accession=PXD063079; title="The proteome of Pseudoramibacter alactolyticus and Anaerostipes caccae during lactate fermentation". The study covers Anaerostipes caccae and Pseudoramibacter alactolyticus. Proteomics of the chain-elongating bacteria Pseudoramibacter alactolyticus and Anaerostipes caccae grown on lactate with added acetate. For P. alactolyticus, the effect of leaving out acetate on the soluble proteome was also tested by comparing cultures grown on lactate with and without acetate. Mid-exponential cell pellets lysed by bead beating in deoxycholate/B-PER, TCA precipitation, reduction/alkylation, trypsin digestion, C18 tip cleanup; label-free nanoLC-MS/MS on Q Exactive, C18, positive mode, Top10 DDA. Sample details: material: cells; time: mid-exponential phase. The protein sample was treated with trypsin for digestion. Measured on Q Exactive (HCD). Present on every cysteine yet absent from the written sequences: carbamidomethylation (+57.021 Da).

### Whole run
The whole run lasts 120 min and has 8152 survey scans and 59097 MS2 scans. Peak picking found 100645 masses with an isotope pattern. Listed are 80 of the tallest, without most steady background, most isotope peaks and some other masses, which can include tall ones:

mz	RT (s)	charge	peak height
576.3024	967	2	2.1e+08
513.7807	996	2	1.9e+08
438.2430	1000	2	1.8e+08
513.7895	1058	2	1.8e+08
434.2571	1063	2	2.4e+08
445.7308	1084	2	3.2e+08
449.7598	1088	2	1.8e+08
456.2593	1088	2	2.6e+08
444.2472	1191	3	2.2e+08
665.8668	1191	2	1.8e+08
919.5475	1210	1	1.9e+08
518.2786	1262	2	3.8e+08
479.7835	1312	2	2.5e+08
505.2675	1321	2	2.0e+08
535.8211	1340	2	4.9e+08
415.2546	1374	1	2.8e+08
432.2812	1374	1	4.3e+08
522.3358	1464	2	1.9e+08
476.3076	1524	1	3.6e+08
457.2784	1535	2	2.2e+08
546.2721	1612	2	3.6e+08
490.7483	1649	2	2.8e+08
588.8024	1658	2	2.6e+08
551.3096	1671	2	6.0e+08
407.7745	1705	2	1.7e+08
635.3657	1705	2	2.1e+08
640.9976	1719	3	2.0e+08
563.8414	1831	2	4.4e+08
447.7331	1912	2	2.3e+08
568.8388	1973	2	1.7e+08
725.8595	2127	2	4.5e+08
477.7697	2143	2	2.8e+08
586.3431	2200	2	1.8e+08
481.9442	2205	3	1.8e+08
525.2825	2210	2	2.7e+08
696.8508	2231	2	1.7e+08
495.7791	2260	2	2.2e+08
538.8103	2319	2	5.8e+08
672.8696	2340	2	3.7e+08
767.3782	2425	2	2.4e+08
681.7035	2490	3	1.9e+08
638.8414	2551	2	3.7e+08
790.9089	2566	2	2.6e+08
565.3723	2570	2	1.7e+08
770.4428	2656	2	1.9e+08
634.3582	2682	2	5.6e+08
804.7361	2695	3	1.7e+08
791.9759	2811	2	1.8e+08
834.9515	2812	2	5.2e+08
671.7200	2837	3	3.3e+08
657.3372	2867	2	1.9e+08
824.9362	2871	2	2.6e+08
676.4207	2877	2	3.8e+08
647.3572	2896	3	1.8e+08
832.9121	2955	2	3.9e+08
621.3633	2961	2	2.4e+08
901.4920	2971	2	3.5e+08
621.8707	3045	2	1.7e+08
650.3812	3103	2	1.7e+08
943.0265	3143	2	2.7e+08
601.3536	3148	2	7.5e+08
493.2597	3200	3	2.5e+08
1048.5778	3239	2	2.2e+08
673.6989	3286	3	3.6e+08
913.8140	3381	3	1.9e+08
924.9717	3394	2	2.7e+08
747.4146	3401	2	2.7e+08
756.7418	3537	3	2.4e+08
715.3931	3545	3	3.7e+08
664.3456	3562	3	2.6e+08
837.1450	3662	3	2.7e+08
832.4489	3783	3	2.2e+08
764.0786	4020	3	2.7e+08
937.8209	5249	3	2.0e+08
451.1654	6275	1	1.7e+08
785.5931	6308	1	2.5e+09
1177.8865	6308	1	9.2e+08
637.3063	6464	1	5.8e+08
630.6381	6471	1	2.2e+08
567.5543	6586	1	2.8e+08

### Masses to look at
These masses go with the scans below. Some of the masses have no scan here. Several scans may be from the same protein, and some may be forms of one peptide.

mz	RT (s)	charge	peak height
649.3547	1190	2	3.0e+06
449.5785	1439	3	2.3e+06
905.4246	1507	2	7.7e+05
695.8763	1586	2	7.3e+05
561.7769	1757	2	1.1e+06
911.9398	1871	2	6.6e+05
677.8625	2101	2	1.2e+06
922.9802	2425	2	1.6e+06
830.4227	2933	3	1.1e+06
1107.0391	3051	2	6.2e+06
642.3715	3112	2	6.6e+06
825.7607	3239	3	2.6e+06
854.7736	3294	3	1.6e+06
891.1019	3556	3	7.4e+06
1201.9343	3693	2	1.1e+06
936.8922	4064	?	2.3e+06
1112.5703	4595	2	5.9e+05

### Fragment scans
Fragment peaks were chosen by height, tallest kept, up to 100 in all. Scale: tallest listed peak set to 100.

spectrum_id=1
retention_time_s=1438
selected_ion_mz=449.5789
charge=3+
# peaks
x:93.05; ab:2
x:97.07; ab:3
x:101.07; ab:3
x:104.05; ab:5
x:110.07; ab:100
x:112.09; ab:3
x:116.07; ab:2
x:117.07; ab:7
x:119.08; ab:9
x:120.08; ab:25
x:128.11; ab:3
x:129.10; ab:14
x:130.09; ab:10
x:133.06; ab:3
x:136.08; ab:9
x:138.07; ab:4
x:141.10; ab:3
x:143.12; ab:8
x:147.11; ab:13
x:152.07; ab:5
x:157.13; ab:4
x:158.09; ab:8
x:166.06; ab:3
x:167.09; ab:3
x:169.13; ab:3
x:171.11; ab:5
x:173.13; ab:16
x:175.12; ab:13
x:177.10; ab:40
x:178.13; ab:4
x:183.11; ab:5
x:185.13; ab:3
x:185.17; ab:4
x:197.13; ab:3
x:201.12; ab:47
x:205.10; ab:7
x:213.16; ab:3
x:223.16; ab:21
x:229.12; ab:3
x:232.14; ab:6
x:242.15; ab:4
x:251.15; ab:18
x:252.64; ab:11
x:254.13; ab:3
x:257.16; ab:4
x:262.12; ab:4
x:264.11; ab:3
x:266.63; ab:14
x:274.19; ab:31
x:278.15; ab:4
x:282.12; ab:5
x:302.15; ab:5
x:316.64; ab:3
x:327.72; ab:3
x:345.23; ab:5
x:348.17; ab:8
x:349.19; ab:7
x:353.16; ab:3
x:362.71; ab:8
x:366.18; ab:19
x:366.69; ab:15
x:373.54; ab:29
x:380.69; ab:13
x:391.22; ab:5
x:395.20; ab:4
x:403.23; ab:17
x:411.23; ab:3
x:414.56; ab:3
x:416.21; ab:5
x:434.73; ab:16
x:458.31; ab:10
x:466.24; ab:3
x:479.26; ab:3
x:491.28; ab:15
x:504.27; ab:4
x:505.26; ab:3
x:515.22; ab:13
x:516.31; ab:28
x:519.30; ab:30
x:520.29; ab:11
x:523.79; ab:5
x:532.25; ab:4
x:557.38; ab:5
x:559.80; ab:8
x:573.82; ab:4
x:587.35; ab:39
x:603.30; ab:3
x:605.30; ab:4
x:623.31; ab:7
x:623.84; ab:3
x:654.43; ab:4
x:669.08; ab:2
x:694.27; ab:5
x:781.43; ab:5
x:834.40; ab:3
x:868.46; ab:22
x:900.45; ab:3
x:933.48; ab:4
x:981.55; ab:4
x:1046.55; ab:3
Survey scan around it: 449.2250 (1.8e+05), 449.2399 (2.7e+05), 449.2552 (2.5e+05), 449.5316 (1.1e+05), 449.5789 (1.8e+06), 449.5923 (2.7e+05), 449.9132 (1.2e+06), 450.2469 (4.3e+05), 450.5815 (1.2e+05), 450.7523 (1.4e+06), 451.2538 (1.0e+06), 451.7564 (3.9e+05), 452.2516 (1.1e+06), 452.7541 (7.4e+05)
Fragment annotation: {"175.12": "y1", "274.19": "y2", "403.23": "y3", "516.31": "y4", "587.35": "y5", "362.71": "y6²⁺", "781.43": "y7", "391.22": "y7²⁺", "868.46": "y8", "434.73": "y8²⁺", "981.55": "y9", "491.28": "y9²⁺", "559.80": "y10²⁺", "373.54": "y10³⁺", "411.23": "y11³⁺", "229.12": "b2", "366.18": "b3", "479.26": "b4", "623.31": "b6", "380.69": "b7²⁺", "416.21": "b8²⁺", "158.09": "y1-NH3", "257.16": "y2-NH3", "348.17": "b3-H2O", "605.30": "b6-H2O", "201.12": "a2", "157.13": "int AI-CO", "185.13": "int AI", "223.16": "int IH-CO", "251.15": "int IH", "264.11": "int SGH-H2O", "282.12": "int SGH", "353.16": "int SGHA", "395.20": "int HISG", "110.07": "imm(H)", "112.09": "imm(R-NH3)"}
Match: DIHISGHAIEVR - very strong, 99%
Source protein: Biotin carboxylase (accC, B0MI45, Anaerostipes caccae)

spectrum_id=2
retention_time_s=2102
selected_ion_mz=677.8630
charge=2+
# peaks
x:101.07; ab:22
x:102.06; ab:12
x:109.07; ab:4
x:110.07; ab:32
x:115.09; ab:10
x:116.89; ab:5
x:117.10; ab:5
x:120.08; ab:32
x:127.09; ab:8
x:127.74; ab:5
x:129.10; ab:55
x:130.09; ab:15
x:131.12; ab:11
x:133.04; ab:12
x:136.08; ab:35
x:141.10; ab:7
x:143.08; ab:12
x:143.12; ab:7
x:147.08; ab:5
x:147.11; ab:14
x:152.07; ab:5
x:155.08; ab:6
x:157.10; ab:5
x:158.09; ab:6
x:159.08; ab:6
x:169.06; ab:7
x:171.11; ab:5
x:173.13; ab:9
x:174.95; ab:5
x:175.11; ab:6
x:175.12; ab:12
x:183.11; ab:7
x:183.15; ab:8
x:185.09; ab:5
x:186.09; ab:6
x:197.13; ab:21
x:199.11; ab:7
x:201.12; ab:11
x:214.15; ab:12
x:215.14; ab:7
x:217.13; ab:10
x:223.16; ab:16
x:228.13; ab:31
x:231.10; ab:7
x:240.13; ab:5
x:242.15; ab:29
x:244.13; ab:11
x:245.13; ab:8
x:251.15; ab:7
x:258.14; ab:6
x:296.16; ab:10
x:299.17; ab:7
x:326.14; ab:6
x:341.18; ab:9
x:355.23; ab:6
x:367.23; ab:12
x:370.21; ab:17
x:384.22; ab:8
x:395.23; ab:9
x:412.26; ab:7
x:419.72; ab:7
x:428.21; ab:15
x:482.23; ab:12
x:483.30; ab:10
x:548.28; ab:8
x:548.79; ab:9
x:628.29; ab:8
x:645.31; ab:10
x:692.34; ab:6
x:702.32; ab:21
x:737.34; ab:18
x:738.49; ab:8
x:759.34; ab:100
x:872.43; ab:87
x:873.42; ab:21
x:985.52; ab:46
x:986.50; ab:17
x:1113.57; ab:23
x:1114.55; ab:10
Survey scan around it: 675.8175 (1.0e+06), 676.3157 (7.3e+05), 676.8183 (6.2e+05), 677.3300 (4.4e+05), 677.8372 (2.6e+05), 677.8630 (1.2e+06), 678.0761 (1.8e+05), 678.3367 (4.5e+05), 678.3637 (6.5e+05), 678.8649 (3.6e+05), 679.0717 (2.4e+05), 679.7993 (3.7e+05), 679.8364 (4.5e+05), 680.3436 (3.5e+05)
Fragment annotation: {"175.12": "y1", "482.23": "y4", "645.31": "y5", "702.32": "y6", "759.34": "y7", "872.43": "y8", "985.52": "y9", "1113.57": "y10", "143.08": "b2", "242.15": "b3", "370.21": "b4", "483.30": "b5", "158.09": "y1-NH3", "245.13": "y2-NH3", "428.21": "y8-NH3²⁺", "548.28": "y10-H2O²⁺", "115.09": "a2", "214.15": "a3", "143.12": "int AV-CO", "171.11": "int AV", "228.13": "int VQ", "299.17": "int AVQ", "355.23": "int QLL", "412.26": "int AVQL", "101.07": "imm(Q)", "136.08": "imm(Y)", "548.79": "y10-H2O²⁺ isotope"}
Match: AAVQLLGGYGYSR - very strong, 99%
Source protein: Acyl-CoA dehydrogenase, C-terminal domain protein (ANACAC_00471, B0MA96, Anaerostipes caccae)

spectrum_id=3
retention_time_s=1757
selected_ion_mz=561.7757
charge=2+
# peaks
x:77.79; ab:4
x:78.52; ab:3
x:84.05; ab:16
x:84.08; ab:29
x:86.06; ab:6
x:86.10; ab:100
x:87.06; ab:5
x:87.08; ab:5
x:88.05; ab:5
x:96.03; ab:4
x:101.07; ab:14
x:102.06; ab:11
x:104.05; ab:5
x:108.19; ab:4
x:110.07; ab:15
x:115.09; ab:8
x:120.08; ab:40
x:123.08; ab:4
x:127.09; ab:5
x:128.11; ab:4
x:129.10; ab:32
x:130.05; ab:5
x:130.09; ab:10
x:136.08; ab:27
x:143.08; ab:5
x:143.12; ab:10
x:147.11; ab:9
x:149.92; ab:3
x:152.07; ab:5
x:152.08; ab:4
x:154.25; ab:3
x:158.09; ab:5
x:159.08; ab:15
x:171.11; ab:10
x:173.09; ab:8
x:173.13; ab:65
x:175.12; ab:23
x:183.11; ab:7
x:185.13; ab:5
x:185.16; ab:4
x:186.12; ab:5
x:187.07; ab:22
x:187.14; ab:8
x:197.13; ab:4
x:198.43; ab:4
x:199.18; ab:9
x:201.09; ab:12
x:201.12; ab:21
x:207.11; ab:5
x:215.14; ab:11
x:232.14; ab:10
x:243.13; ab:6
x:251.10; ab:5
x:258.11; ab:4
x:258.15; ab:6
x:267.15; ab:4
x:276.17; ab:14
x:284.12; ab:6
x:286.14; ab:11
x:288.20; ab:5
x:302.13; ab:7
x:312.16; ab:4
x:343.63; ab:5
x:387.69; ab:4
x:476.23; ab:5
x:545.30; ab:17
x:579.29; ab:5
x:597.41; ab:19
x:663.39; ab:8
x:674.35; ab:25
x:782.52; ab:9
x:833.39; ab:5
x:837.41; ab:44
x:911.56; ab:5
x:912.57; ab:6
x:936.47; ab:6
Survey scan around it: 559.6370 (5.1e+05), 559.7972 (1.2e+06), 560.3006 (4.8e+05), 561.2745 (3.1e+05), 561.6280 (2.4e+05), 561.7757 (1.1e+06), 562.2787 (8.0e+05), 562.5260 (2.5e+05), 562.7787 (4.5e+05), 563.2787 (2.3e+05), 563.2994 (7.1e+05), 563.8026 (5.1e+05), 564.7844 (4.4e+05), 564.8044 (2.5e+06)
Fragment annotation: {"175.12": "y1", "232.14": "y2", "545.30": "y5", "674.35": "y6", "837.41": "y7", "187.07": "b2", "286.14": "b3", "158.09": "y1-NH3", "159.08": "a2", "258.15": "a3", "84.05": "imm(E-H2O)", "86.10": "imm(L/I)", "102.06": "imm(E)", "136.08": "imm(Y)"}
Match: DAVYEALEGR - very strong, 99%
Source protein: Biotin carboxylase (accC, B0MI45, Anaerostipes caccae)

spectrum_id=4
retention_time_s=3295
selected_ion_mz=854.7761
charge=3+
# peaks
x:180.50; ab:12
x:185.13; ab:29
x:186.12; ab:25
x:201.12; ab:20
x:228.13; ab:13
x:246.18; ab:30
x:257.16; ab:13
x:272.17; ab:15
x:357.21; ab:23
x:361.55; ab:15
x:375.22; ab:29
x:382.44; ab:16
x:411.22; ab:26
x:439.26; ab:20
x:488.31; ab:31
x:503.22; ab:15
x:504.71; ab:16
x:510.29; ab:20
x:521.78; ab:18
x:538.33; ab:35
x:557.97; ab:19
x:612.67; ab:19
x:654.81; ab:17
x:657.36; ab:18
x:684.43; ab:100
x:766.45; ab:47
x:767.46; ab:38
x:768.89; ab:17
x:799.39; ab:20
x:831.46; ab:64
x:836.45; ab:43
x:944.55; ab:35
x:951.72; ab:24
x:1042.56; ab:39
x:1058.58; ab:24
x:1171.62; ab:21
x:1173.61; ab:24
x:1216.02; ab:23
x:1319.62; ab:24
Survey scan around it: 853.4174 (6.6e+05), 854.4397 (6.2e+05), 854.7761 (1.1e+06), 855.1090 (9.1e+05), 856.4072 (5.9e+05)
Fragment annotation: no ion series assigned
Match: no peptide assigned

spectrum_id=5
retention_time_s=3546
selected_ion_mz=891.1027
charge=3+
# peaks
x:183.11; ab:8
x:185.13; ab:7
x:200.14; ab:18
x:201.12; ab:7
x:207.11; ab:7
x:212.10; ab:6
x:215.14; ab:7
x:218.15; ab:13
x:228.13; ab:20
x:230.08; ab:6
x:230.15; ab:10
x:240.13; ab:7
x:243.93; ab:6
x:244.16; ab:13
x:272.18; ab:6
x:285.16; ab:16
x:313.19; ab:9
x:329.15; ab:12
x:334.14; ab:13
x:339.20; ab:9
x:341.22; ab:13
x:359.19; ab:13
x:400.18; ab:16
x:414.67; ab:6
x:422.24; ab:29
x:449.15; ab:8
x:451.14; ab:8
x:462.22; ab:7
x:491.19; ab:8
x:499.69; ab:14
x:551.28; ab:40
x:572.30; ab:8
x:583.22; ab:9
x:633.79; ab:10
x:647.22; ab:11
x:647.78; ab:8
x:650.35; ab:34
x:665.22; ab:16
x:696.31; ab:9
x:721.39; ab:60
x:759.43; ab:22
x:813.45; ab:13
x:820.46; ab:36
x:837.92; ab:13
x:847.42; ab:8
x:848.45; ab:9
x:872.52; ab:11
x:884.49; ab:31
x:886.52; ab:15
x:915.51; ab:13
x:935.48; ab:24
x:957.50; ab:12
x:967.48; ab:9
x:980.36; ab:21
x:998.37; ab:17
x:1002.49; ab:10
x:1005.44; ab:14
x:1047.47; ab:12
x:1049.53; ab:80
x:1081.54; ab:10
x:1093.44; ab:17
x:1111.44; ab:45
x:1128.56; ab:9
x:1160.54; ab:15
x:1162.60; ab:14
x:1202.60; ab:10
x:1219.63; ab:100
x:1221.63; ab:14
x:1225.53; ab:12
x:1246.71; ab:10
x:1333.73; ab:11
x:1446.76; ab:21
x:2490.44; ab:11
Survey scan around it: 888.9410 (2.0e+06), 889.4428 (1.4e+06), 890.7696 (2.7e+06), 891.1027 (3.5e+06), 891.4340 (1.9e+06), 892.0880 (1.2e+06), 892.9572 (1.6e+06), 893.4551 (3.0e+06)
Fragment annotation: no ion series assigned
Match: no peptide assigned

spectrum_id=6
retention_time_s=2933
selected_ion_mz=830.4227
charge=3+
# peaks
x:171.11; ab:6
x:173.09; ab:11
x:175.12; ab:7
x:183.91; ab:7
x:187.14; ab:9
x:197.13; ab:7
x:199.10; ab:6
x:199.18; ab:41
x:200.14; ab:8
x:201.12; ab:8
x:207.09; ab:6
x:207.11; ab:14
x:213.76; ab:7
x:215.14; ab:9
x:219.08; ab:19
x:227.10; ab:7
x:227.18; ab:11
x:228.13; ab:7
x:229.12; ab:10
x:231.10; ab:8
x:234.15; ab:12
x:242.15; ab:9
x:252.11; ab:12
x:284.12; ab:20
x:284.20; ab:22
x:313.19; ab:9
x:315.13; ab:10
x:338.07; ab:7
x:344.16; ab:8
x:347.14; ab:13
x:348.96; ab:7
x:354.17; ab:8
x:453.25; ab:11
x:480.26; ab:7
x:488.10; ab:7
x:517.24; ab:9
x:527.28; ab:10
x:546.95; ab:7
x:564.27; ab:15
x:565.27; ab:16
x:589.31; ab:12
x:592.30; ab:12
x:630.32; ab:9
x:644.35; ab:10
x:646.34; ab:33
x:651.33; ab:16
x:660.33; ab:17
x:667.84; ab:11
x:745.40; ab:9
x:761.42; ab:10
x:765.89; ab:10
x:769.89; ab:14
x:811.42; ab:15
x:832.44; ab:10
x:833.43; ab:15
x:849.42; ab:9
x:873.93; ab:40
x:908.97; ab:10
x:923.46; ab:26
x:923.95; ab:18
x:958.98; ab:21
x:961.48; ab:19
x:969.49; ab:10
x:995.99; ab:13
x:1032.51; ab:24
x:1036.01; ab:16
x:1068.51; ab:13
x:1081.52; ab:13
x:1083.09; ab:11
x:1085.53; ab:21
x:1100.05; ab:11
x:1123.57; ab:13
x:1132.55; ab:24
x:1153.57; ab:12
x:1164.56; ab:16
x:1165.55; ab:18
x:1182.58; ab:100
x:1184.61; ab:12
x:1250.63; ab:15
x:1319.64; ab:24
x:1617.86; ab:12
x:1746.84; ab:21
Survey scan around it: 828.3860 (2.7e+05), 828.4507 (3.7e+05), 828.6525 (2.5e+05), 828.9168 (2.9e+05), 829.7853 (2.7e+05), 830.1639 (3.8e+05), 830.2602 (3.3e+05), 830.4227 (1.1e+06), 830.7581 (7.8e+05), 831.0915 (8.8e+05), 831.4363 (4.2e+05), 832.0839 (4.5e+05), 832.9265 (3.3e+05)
Fragment annotation: {"234.15": "y2", "564.27": "y5", "1085.53": "y10", "1182.58": "y11", "1319.64": "y12", "660.33": "y12²⁺", "1746.84": "y17", "873.93": "y17²⁺", "923.46": "y18²⁺", "958.98": "y19²⁺", "1032.51": "y20²⁺", "227.18": "b2", "284.20": "b3", "644.35": "b7", "833.43": "b18²⁺", "1068.51": "y10-NH3", "1164.56": "y11-H2O", "1165.55": "y11-NH3", "651.33": "y12-H2O²⁺", "199.18": "a2", "171.11": "int IG", "201.12": "int LS", "219.08": "int AM[Oxidation]", "242.15": "int IGA", "313.19": "int IGAA", "315.13": "int GADA", "347.14": "int GAAM[Oxidation]"}
Match: IIGAAM[Oxidation]AVGADAIHPGFGFLSENSK - very strong, 99%
Source protein: Biotin carboxylase (accC, B0MI45, Anaerostipes caccae)

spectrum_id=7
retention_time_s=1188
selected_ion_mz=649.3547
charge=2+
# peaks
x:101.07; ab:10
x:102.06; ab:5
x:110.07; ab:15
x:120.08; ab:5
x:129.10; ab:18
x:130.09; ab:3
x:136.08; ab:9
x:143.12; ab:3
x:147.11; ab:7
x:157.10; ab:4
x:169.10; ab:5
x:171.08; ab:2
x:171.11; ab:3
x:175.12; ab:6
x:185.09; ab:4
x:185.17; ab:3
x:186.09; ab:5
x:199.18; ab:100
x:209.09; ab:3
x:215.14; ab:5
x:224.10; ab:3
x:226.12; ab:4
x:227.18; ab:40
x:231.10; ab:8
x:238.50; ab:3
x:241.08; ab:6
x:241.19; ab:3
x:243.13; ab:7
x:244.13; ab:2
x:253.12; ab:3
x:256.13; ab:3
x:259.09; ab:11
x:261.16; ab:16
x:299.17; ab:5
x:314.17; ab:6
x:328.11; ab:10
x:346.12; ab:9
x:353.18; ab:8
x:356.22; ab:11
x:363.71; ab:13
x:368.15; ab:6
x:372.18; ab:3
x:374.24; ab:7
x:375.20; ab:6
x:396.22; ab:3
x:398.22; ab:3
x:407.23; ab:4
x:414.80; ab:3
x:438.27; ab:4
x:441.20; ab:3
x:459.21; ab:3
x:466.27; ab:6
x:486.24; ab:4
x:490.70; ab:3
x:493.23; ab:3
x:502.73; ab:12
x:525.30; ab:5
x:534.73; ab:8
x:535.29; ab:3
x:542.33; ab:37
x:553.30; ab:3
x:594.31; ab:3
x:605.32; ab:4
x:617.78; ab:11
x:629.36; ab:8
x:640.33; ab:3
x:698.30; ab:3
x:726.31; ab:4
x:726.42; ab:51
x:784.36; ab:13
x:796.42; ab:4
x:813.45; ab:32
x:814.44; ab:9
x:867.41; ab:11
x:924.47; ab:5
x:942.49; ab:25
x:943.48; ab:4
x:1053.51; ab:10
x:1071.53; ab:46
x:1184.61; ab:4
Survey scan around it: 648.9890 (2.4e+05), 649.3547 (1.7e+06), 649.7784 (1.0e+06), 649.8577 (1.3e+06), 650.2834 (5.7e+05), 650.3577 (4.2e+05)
Fragment annotation: {"147.11": "y1", "261.16": "y2", "374.24": "y3", "542.33": "y5", "629.36": "y6", "726.42": "y7", "363.71": "y7²⁺", "813.45": "y8", "407.23": "y8²⁺", "942.49": "y9", "1071.53": "y10", "1184.61": "y11", "227.18": "b2", "356.22": "b3", "924.47": "b9", "129.10": "y1-H2O", "130.09": "y1-NH3", "244.13": "y2-NH3", "525.30": "y5-NH3", "796.42": "y8-NH3", "398.22": "y8-H2O²⁺", "199.18": "a2", "157.10": "int SP-CO", "169.10": "int PA", "185.09": "int SP", "215.14": "int IE-CO", "231.10": "int EE-CO", "241.08": "int EE-H2O", "243.13": "int IE", "256.13": "int SPA", "259.09": "int EE", "299.17": "int AIN", "328.11": "int EES-H2O", "346.12": "int EES", "353.18": "int PSPA", "372.18": "int IEE", "396.22": "int PAIN", "459.21": "int IEES", "466.27": "int PSPAI", "102.06": "imm(E)"}
Match: LIEESPSPAINK - very strong, 99%
Source protein: Biotin carboxylase (accC, B0MI45, Anaerostipes caccae)

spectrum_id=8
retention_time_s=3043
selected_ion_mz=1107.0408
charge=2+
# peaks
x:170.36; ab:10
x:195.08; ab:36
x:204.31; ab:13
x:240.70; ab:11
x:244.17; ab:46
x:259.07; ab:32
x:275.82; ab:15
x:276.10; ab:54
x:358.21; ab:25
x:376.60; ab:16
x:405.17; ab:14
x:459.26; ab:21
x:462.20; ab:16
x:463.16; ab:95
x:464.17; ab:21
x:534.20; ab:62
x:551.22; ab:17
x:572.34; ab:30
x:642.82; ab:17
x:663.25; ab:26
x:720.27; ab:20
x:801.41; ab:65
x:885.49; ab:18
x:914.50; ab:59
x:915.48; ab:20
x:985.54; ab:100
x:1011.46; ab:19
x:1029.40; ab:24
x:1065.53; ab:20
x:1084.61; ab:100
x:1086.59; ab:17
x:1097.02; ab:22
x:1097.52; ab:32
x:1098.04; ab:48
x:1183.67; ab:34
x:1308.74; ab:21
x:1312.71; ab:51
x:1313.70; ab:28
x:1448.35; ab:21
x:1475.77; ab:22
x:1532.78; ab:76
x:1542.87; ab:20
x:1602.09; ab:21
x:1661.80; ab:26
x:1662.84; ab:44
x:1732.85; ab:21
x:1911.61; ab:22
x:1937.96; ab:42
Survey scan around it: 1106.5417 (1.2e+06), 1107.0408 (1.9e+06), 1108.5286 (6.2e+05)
Fragment annotation: no ion series assigned
Match: no reliable match

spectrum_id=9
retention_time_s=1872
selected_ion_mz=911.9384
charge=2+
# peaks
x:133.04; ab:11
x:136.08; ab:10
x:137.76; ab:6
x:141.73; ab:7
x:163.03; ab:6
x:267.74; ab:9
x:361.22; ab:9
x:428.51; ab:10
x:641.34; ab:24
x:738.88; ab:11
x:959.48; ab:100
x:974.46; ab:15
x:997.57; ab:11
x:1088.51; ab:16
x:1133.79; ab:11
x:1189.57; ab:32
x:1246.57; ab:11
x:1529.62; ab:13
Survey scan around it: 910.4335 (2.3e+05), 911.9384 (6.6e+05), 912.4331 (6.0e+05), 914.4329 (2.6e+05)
Fragment annotation: {"959.48": "y11", "1088.51": "y12", "1189.57": "y13", "133.04": "imm(C(cam))"}
Match: VGCFGLTEPGAGTDASGVK - weak, 60%
Source protein: Acyl-CoA dehydrogenase, C-terminal domain protein (ANACAC_00471, B0MA96, Anaerostipes caccae), if the peptide is right

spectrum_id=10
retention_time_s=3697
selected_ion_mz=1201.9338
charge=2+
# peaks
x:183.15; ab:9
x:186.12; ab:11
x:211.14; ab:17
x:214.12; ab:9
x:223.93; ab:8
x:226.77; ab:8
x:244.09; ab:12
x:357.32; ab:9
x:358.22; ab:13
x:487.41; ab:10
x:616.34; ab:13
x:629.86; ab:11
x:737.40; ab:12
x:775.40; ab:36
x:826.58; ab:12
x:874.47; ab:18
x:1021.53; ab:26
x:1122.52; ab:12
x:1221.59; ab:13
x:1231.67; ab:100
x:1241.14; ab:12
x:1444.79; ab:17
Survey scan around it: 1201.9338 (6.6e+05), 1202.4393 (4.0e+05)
Fragment annotation: no ion series assigned
Match: no peptide assigned

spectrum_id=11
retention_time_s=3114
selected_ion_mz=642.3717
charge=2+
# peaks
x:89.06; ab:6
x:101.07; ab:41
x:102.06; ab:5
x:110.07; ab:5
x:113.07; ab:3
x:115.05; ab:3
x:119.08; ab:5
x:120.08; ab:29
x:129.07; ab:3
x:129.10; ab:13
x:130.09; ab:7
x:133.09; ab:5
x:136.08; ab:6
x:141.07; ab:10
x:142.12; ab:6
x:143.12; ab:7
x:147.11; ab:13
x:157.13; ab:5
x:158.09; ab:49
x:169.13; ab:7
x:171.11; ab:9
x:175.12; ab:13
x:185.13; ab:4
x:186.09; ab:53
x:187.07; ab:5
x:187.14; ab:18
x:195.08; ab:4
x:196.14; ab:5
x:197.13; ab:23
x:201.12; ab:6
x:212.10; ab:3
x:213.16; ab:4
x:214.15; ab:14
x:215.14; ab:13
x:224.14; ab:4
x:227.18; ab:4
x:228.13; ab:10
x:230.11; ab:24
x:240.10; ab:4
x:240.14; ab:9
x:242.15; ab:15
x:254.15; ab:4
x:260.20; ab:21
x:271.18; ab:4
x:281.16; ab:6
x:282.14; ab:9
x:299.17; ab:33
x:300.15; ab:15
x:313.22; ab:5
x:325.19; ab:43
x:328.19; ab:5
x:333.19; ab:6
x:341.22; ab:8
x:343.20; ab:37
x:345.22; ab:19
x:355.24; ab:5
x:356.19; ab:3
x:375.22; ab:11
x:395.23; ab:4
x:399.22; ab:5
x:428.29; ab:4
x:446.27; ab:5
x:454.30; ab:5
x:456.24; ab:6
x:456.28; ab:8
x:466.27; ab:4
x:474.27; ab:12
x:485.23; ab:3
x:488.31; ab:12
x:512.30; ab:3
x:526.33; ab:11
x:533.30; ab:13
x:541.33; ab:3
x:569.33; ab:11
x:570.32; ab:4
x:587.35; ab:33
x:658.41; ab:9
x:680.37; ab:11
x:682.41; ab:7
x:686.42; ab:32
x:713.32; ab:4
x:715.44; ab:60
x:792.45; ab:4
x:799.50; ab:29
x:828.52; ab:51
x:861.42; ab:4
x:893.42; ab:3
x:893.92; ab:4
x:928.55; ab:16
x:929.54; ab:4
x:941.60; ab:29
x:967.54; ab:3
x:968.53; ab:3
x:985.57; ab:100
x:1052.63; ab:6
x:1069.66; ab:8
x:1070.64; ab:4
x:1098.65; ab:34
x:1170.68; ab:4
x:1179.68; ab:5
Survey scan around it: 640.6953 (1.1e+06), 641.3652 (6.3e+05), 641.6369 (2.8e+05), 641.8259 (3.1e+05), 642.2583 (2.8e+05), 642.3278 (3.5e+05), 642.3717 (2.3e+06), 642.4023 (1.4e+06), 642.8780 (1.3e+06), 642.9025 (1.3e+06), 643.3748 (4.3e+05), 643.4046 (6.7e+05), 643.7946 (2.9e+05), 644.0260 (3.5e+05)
Fragment annotation: {"175.12": "y1", "345.22": "y3", "474.27": "y4", "587.35": "y5", "686.42": "y6", "799.50": "y7", "928.55": "y8", "985.57": "y9", "1098.65": "y10", "186.09": "b2", "299.17": "b3", "356.19": "b4", "485.23": "b5", "570.32": "y5-NH3", "968.53": "y9-NH3", "281.16": "b3-H2O", "282.14": "b3-NH3", "158.09": "a2", "271.18": "a3", "242.15": "int ALG", "300.15": "int LGE", "399.22": "int GELV", "102.06": "imm(E)"}
Match: NALGELVLEGIR - very strong, 99%
Source protein: Biotin carboxylase (accC, B0MI45, Anaerostipes caccae)
Probable co-eluting peptide: ITQIIGAVLDIK/2 at m/z 642.40, with y1 147.11, b2 215.14, y2 260.20, b3 343.20, y3 375.22, b4 456.28, y4 488.31, y6 658.41, y7 715.44, y8 828.52, y9 941.60, y10 1069.66

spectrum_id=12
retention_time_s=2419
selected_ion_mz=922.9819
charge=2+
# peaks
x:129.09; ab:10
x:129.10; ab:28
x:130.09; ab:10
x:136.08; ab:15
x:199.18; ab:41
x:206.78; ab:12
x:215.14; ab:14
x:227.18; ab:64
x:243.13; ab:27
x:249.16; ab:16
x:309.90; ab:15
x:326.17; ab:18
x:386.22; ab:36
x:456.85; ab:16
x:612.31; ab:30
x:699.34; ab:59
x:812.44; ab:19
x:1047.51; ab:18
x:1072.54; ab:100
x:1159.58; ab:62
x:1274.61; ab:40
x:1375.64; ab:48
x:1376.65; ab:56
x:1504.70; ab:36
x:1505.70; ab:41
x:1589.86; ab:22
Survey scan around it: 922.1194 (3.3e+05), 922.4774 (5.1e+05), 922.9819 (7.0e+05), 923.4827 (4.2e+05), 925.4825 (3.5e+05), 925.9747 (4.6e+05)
Fragment annotation: {"386.22": "y3", "612.31": "y5", "699.34": "y6", "812.44": "y7", "1072.54": "y9", "1159.58": "y10", "1274.61": "y11", "1375.64": "y12", "1504.70": "y13", "227.18": "b2", "199.18": "a2", "215.14": "int LE-CO", "243.13": "int LE", "136.08": "imm(Y)", "1376.65": "y12 isotope", "1505.70": "y13 isotope"}
Match: ILLETDSPYLSPEPNR via the M+1 peak - very strong, 99%
Source protein: Hydrolase, TatD family (ANACAC_02743, B0MGM5, Anaerostipes caccae)

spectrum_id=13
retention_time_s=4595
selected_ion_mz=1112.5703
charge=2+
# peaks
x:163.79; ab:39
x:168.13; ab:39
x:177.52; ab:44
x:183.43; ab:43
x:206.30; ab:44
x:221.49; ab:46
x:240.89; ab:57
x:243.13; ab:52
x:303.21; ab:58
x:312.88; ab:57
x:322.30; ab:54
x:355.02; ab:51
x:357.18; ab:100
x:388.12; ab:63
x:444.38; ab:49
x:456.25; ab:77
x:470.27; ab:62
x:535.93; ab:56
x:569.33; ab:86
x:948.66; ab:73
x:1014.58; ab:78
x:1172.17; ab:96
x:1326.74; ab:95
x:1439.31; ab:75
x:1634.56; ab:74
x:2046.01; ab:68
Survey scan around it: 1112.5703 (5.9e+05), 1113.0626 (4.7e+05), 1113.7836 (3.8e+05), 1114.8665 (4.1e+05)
Fragment annotation: no ion series assigned
Match: not identified

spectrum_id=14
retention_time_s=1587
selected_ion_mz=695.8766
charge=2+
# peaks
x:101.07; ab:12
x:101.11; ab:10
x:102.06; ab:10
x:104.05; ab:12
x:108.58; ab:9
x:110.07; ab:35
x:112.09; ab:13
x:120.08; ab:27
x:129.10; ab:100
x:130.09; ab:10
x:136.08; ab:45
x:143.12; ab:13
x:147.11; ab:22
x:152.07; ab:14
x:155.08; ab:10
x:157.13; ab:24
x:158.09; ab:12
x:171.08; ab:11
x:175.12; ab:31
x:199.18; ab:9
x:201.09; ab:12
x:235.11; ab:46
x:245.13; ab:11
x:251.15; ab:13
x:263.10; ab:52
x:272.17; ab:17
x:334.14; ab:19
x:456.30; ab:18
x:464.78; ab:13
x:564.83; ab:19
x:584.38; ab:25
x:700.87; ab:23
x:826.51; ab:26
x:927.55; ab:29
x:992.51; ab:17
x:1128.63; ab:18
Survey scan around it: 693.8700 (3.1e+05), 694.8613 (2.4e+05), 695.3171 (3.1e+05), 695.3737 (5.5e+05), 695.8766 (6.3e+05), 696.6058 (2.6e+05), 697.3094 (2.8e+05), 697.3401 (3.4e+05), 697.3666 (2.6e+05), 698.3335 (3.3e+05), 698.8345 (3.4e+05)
Fragment annotation: {"175.12": "y1", "456.30": "y4", "584.38": "y5", "826.51": "y7", "927.55": "y8", "263.10": "b2", "334.14": "b3", "158.09": "y1-NH3", "235.11": "a2", "101.11": "imm(K)", "102.06": "imm(E)", "112.09": "imm(R-NH3)", "120.08": "imm(F)"}
Match: DFAETEIKPIAR via the M+1 peak - very strong, 99%
Source protein: Acyl-CoA dehydrogenase, C-terminal domain protein (ANACAC_00471, B0MA96, Anaerostipes caccae)

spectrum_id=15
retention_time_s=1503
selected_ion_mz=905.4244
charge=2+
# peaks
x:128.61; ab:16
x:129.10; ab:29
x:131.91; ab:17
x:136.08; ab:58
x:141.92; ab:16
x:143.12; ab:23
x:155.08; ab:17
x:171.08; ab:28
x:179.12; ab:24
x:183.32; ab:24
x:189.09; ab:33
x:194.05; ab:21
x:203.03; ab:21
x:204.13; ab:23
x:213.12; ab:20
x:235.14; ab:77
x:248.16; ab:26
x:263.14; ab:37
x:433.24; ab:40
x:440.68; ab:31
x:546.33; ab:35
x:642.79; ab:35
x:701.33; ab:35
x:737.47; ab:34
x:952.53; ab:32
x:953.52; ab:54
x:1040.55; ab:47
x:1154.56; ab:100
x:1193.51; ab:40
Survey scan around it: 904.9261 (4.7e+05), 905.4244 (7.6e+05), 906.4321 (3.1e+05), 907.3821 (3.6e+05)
Fragment annotation: no ion series assigned
Match: no reliable match

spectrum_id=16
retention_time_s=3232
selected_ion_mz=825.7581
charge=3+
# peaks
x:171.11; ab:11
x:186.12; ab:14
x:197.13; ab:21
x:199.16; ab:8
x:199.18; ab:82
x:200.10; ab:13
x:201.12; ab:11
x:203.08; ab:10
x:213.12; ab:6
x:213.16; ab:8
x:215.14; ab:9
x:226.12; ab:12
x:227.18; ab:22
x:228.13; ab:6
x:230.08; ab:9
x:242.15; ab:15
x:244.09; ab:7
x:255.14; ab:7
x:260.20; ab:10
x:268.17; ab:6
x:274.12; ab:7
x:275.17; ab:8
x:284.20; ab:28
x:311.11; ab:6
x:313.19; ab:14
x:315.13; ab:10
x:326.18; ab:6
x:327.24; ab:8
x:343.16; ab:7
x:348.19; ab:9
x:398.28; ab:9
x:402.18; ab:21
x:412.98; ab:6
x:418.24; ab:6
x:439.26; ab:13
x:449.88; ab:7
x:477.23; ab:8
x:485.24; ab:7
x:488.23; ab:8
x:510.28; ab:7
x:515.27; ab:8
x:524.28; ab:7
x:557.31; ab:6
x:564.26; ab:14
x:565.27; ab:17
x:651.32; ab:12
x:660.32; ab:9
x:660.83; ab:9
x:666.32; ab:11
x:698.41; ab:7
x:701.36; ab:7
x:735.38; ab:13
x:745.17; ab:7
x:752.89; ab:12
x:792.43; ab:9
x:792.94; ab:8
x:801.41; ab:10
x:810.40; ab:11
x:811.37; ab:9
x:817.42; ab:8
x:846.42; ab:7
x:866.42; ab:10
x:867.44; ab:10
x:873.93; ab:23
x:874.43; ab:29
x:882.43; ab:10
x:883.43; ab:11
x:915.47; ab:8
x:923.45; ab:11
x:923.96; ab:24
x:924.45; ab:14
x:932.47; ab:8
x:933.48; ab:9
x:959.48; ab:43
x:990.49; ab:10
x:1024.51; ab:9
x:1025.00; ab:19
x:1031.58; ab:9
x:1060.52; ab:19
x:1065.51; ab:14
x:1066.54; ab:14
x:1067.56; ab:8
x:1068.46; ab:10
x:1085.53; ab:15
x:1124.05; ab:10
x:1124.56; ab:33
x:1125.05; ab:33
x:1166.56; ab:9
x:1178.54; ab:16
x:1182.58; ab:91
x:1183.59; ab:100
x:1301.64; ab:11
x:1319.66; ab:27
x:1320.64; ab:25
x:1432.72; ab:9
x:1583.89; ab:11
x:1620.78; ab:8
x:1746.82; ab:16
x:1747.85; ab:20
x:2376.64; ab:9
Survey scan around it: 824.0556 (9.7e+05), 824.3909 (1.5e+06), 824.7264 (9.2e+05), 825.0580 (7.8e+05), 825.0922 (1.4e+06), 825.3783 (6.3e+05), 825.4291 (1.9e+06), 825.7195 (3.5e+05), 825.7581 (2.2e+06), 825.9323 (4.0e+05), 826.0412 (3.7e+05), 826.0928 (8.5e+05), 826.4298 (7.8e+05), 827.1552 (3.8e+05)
Fragment annotation: {"348.19": "y3", "477.23": "y4", "564.26": "y5", "1085.53": "y10", "1182.58": "y11", "1319.66": "y12", "660.32": "y12²⁺", "1432.72": "y13", "1746.82": "y17", "873.93": "y17²⁺", "923.45": "y18²⁺", "1024.51": "y20²⁺", "1124.05": "y23²⁺", "227.18": "b2", "284.20": "b3", "557.31": "b6", "274.12": "y5-NH3²⁺", "1301.64": "y12-H2O", "651.32": "y12-H2O²⁺", "199.18": "a2", "200.10": "int GAA", "228.13": "int AVG", "242.15": "int IGA", "244.09": "int GAD", "313.19": "int IGAA", "315.13": "int GADA", "565.27": "y5 isotope", "874.43": "y17²⁺ isotope", "1124.56": "y23²⁺ isotope", "1183.59": "y11 isotope"}
Match: IIGAAMAVGADAIHPGFGFLSENSK via the M+2 peak - very strong, 99%
Source protein: Biotin carboxylase (accC, B0MI45, Anaerostipes caccae)

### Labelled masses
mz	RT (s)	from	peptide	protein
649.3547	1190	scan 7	LIEESPSPAINK	accC
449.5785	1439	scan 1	DIHISGHAIEVR	accC
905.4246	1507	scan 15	unassigned	-
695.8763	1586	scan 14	DFAETEIKPIAR via the M+1 peak	Acyl-CoA dehydrogenase, C-terminal domain protein (B0MA96)
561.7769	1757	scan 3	DAVYEALEGR	accC
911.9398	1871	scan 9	VGCFGLTEPGAGTDASGVK (uncertain)	Acyl-CoA dehydrogenase, C-terminal domain protein (B0MA96), if the peptide is right
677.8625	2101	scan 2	AAVQLLGGYGYSR	Acyl-CoA dehydrogenase, C-terminal domain protein (B0MA96)
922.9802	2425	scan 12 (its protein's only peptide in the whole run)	ILLETDSPYLSPEPNR via the M+1 peak	Hydrolase, TatD family (B0MGM5) (rests on one peptide)
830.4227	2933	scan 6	IIGAAM[Oxidation]AVGADAIHPGFGFLSENSK	accC
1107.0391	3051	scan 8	unassigned	-
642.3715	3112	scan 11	NALGELVLEGIR	accC
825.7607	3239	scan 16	IIGAAMAVGADAIHPGFGFLSENSK via the M+2 peak	accC
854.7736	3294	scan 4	unassigned	-
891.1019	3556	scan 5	unassigned	-
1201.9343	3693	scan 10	unassigned	-
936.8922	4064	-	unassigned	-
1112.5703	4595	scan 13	unassigned	-

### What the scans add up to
- Scans 1, 3, 6, 7, 11 and 16: 5 peptides of Biotin carboxylase (accC, B0MI45, Anaerostipes caccae). These scans cover residues 66-90, 136-145, 238-249, 327-338 and 405-416 of its 460 residues.
- Scans 2 and 14: 2 peptides of Acyl-CoA dehydrogenase, C-terminal domain protein (ANACAC_00471, B0MA96, Anaerostipes caccae). These scans cover residues 19-30 and 334-346 of its 380 residues. Scan 9 may belong here too.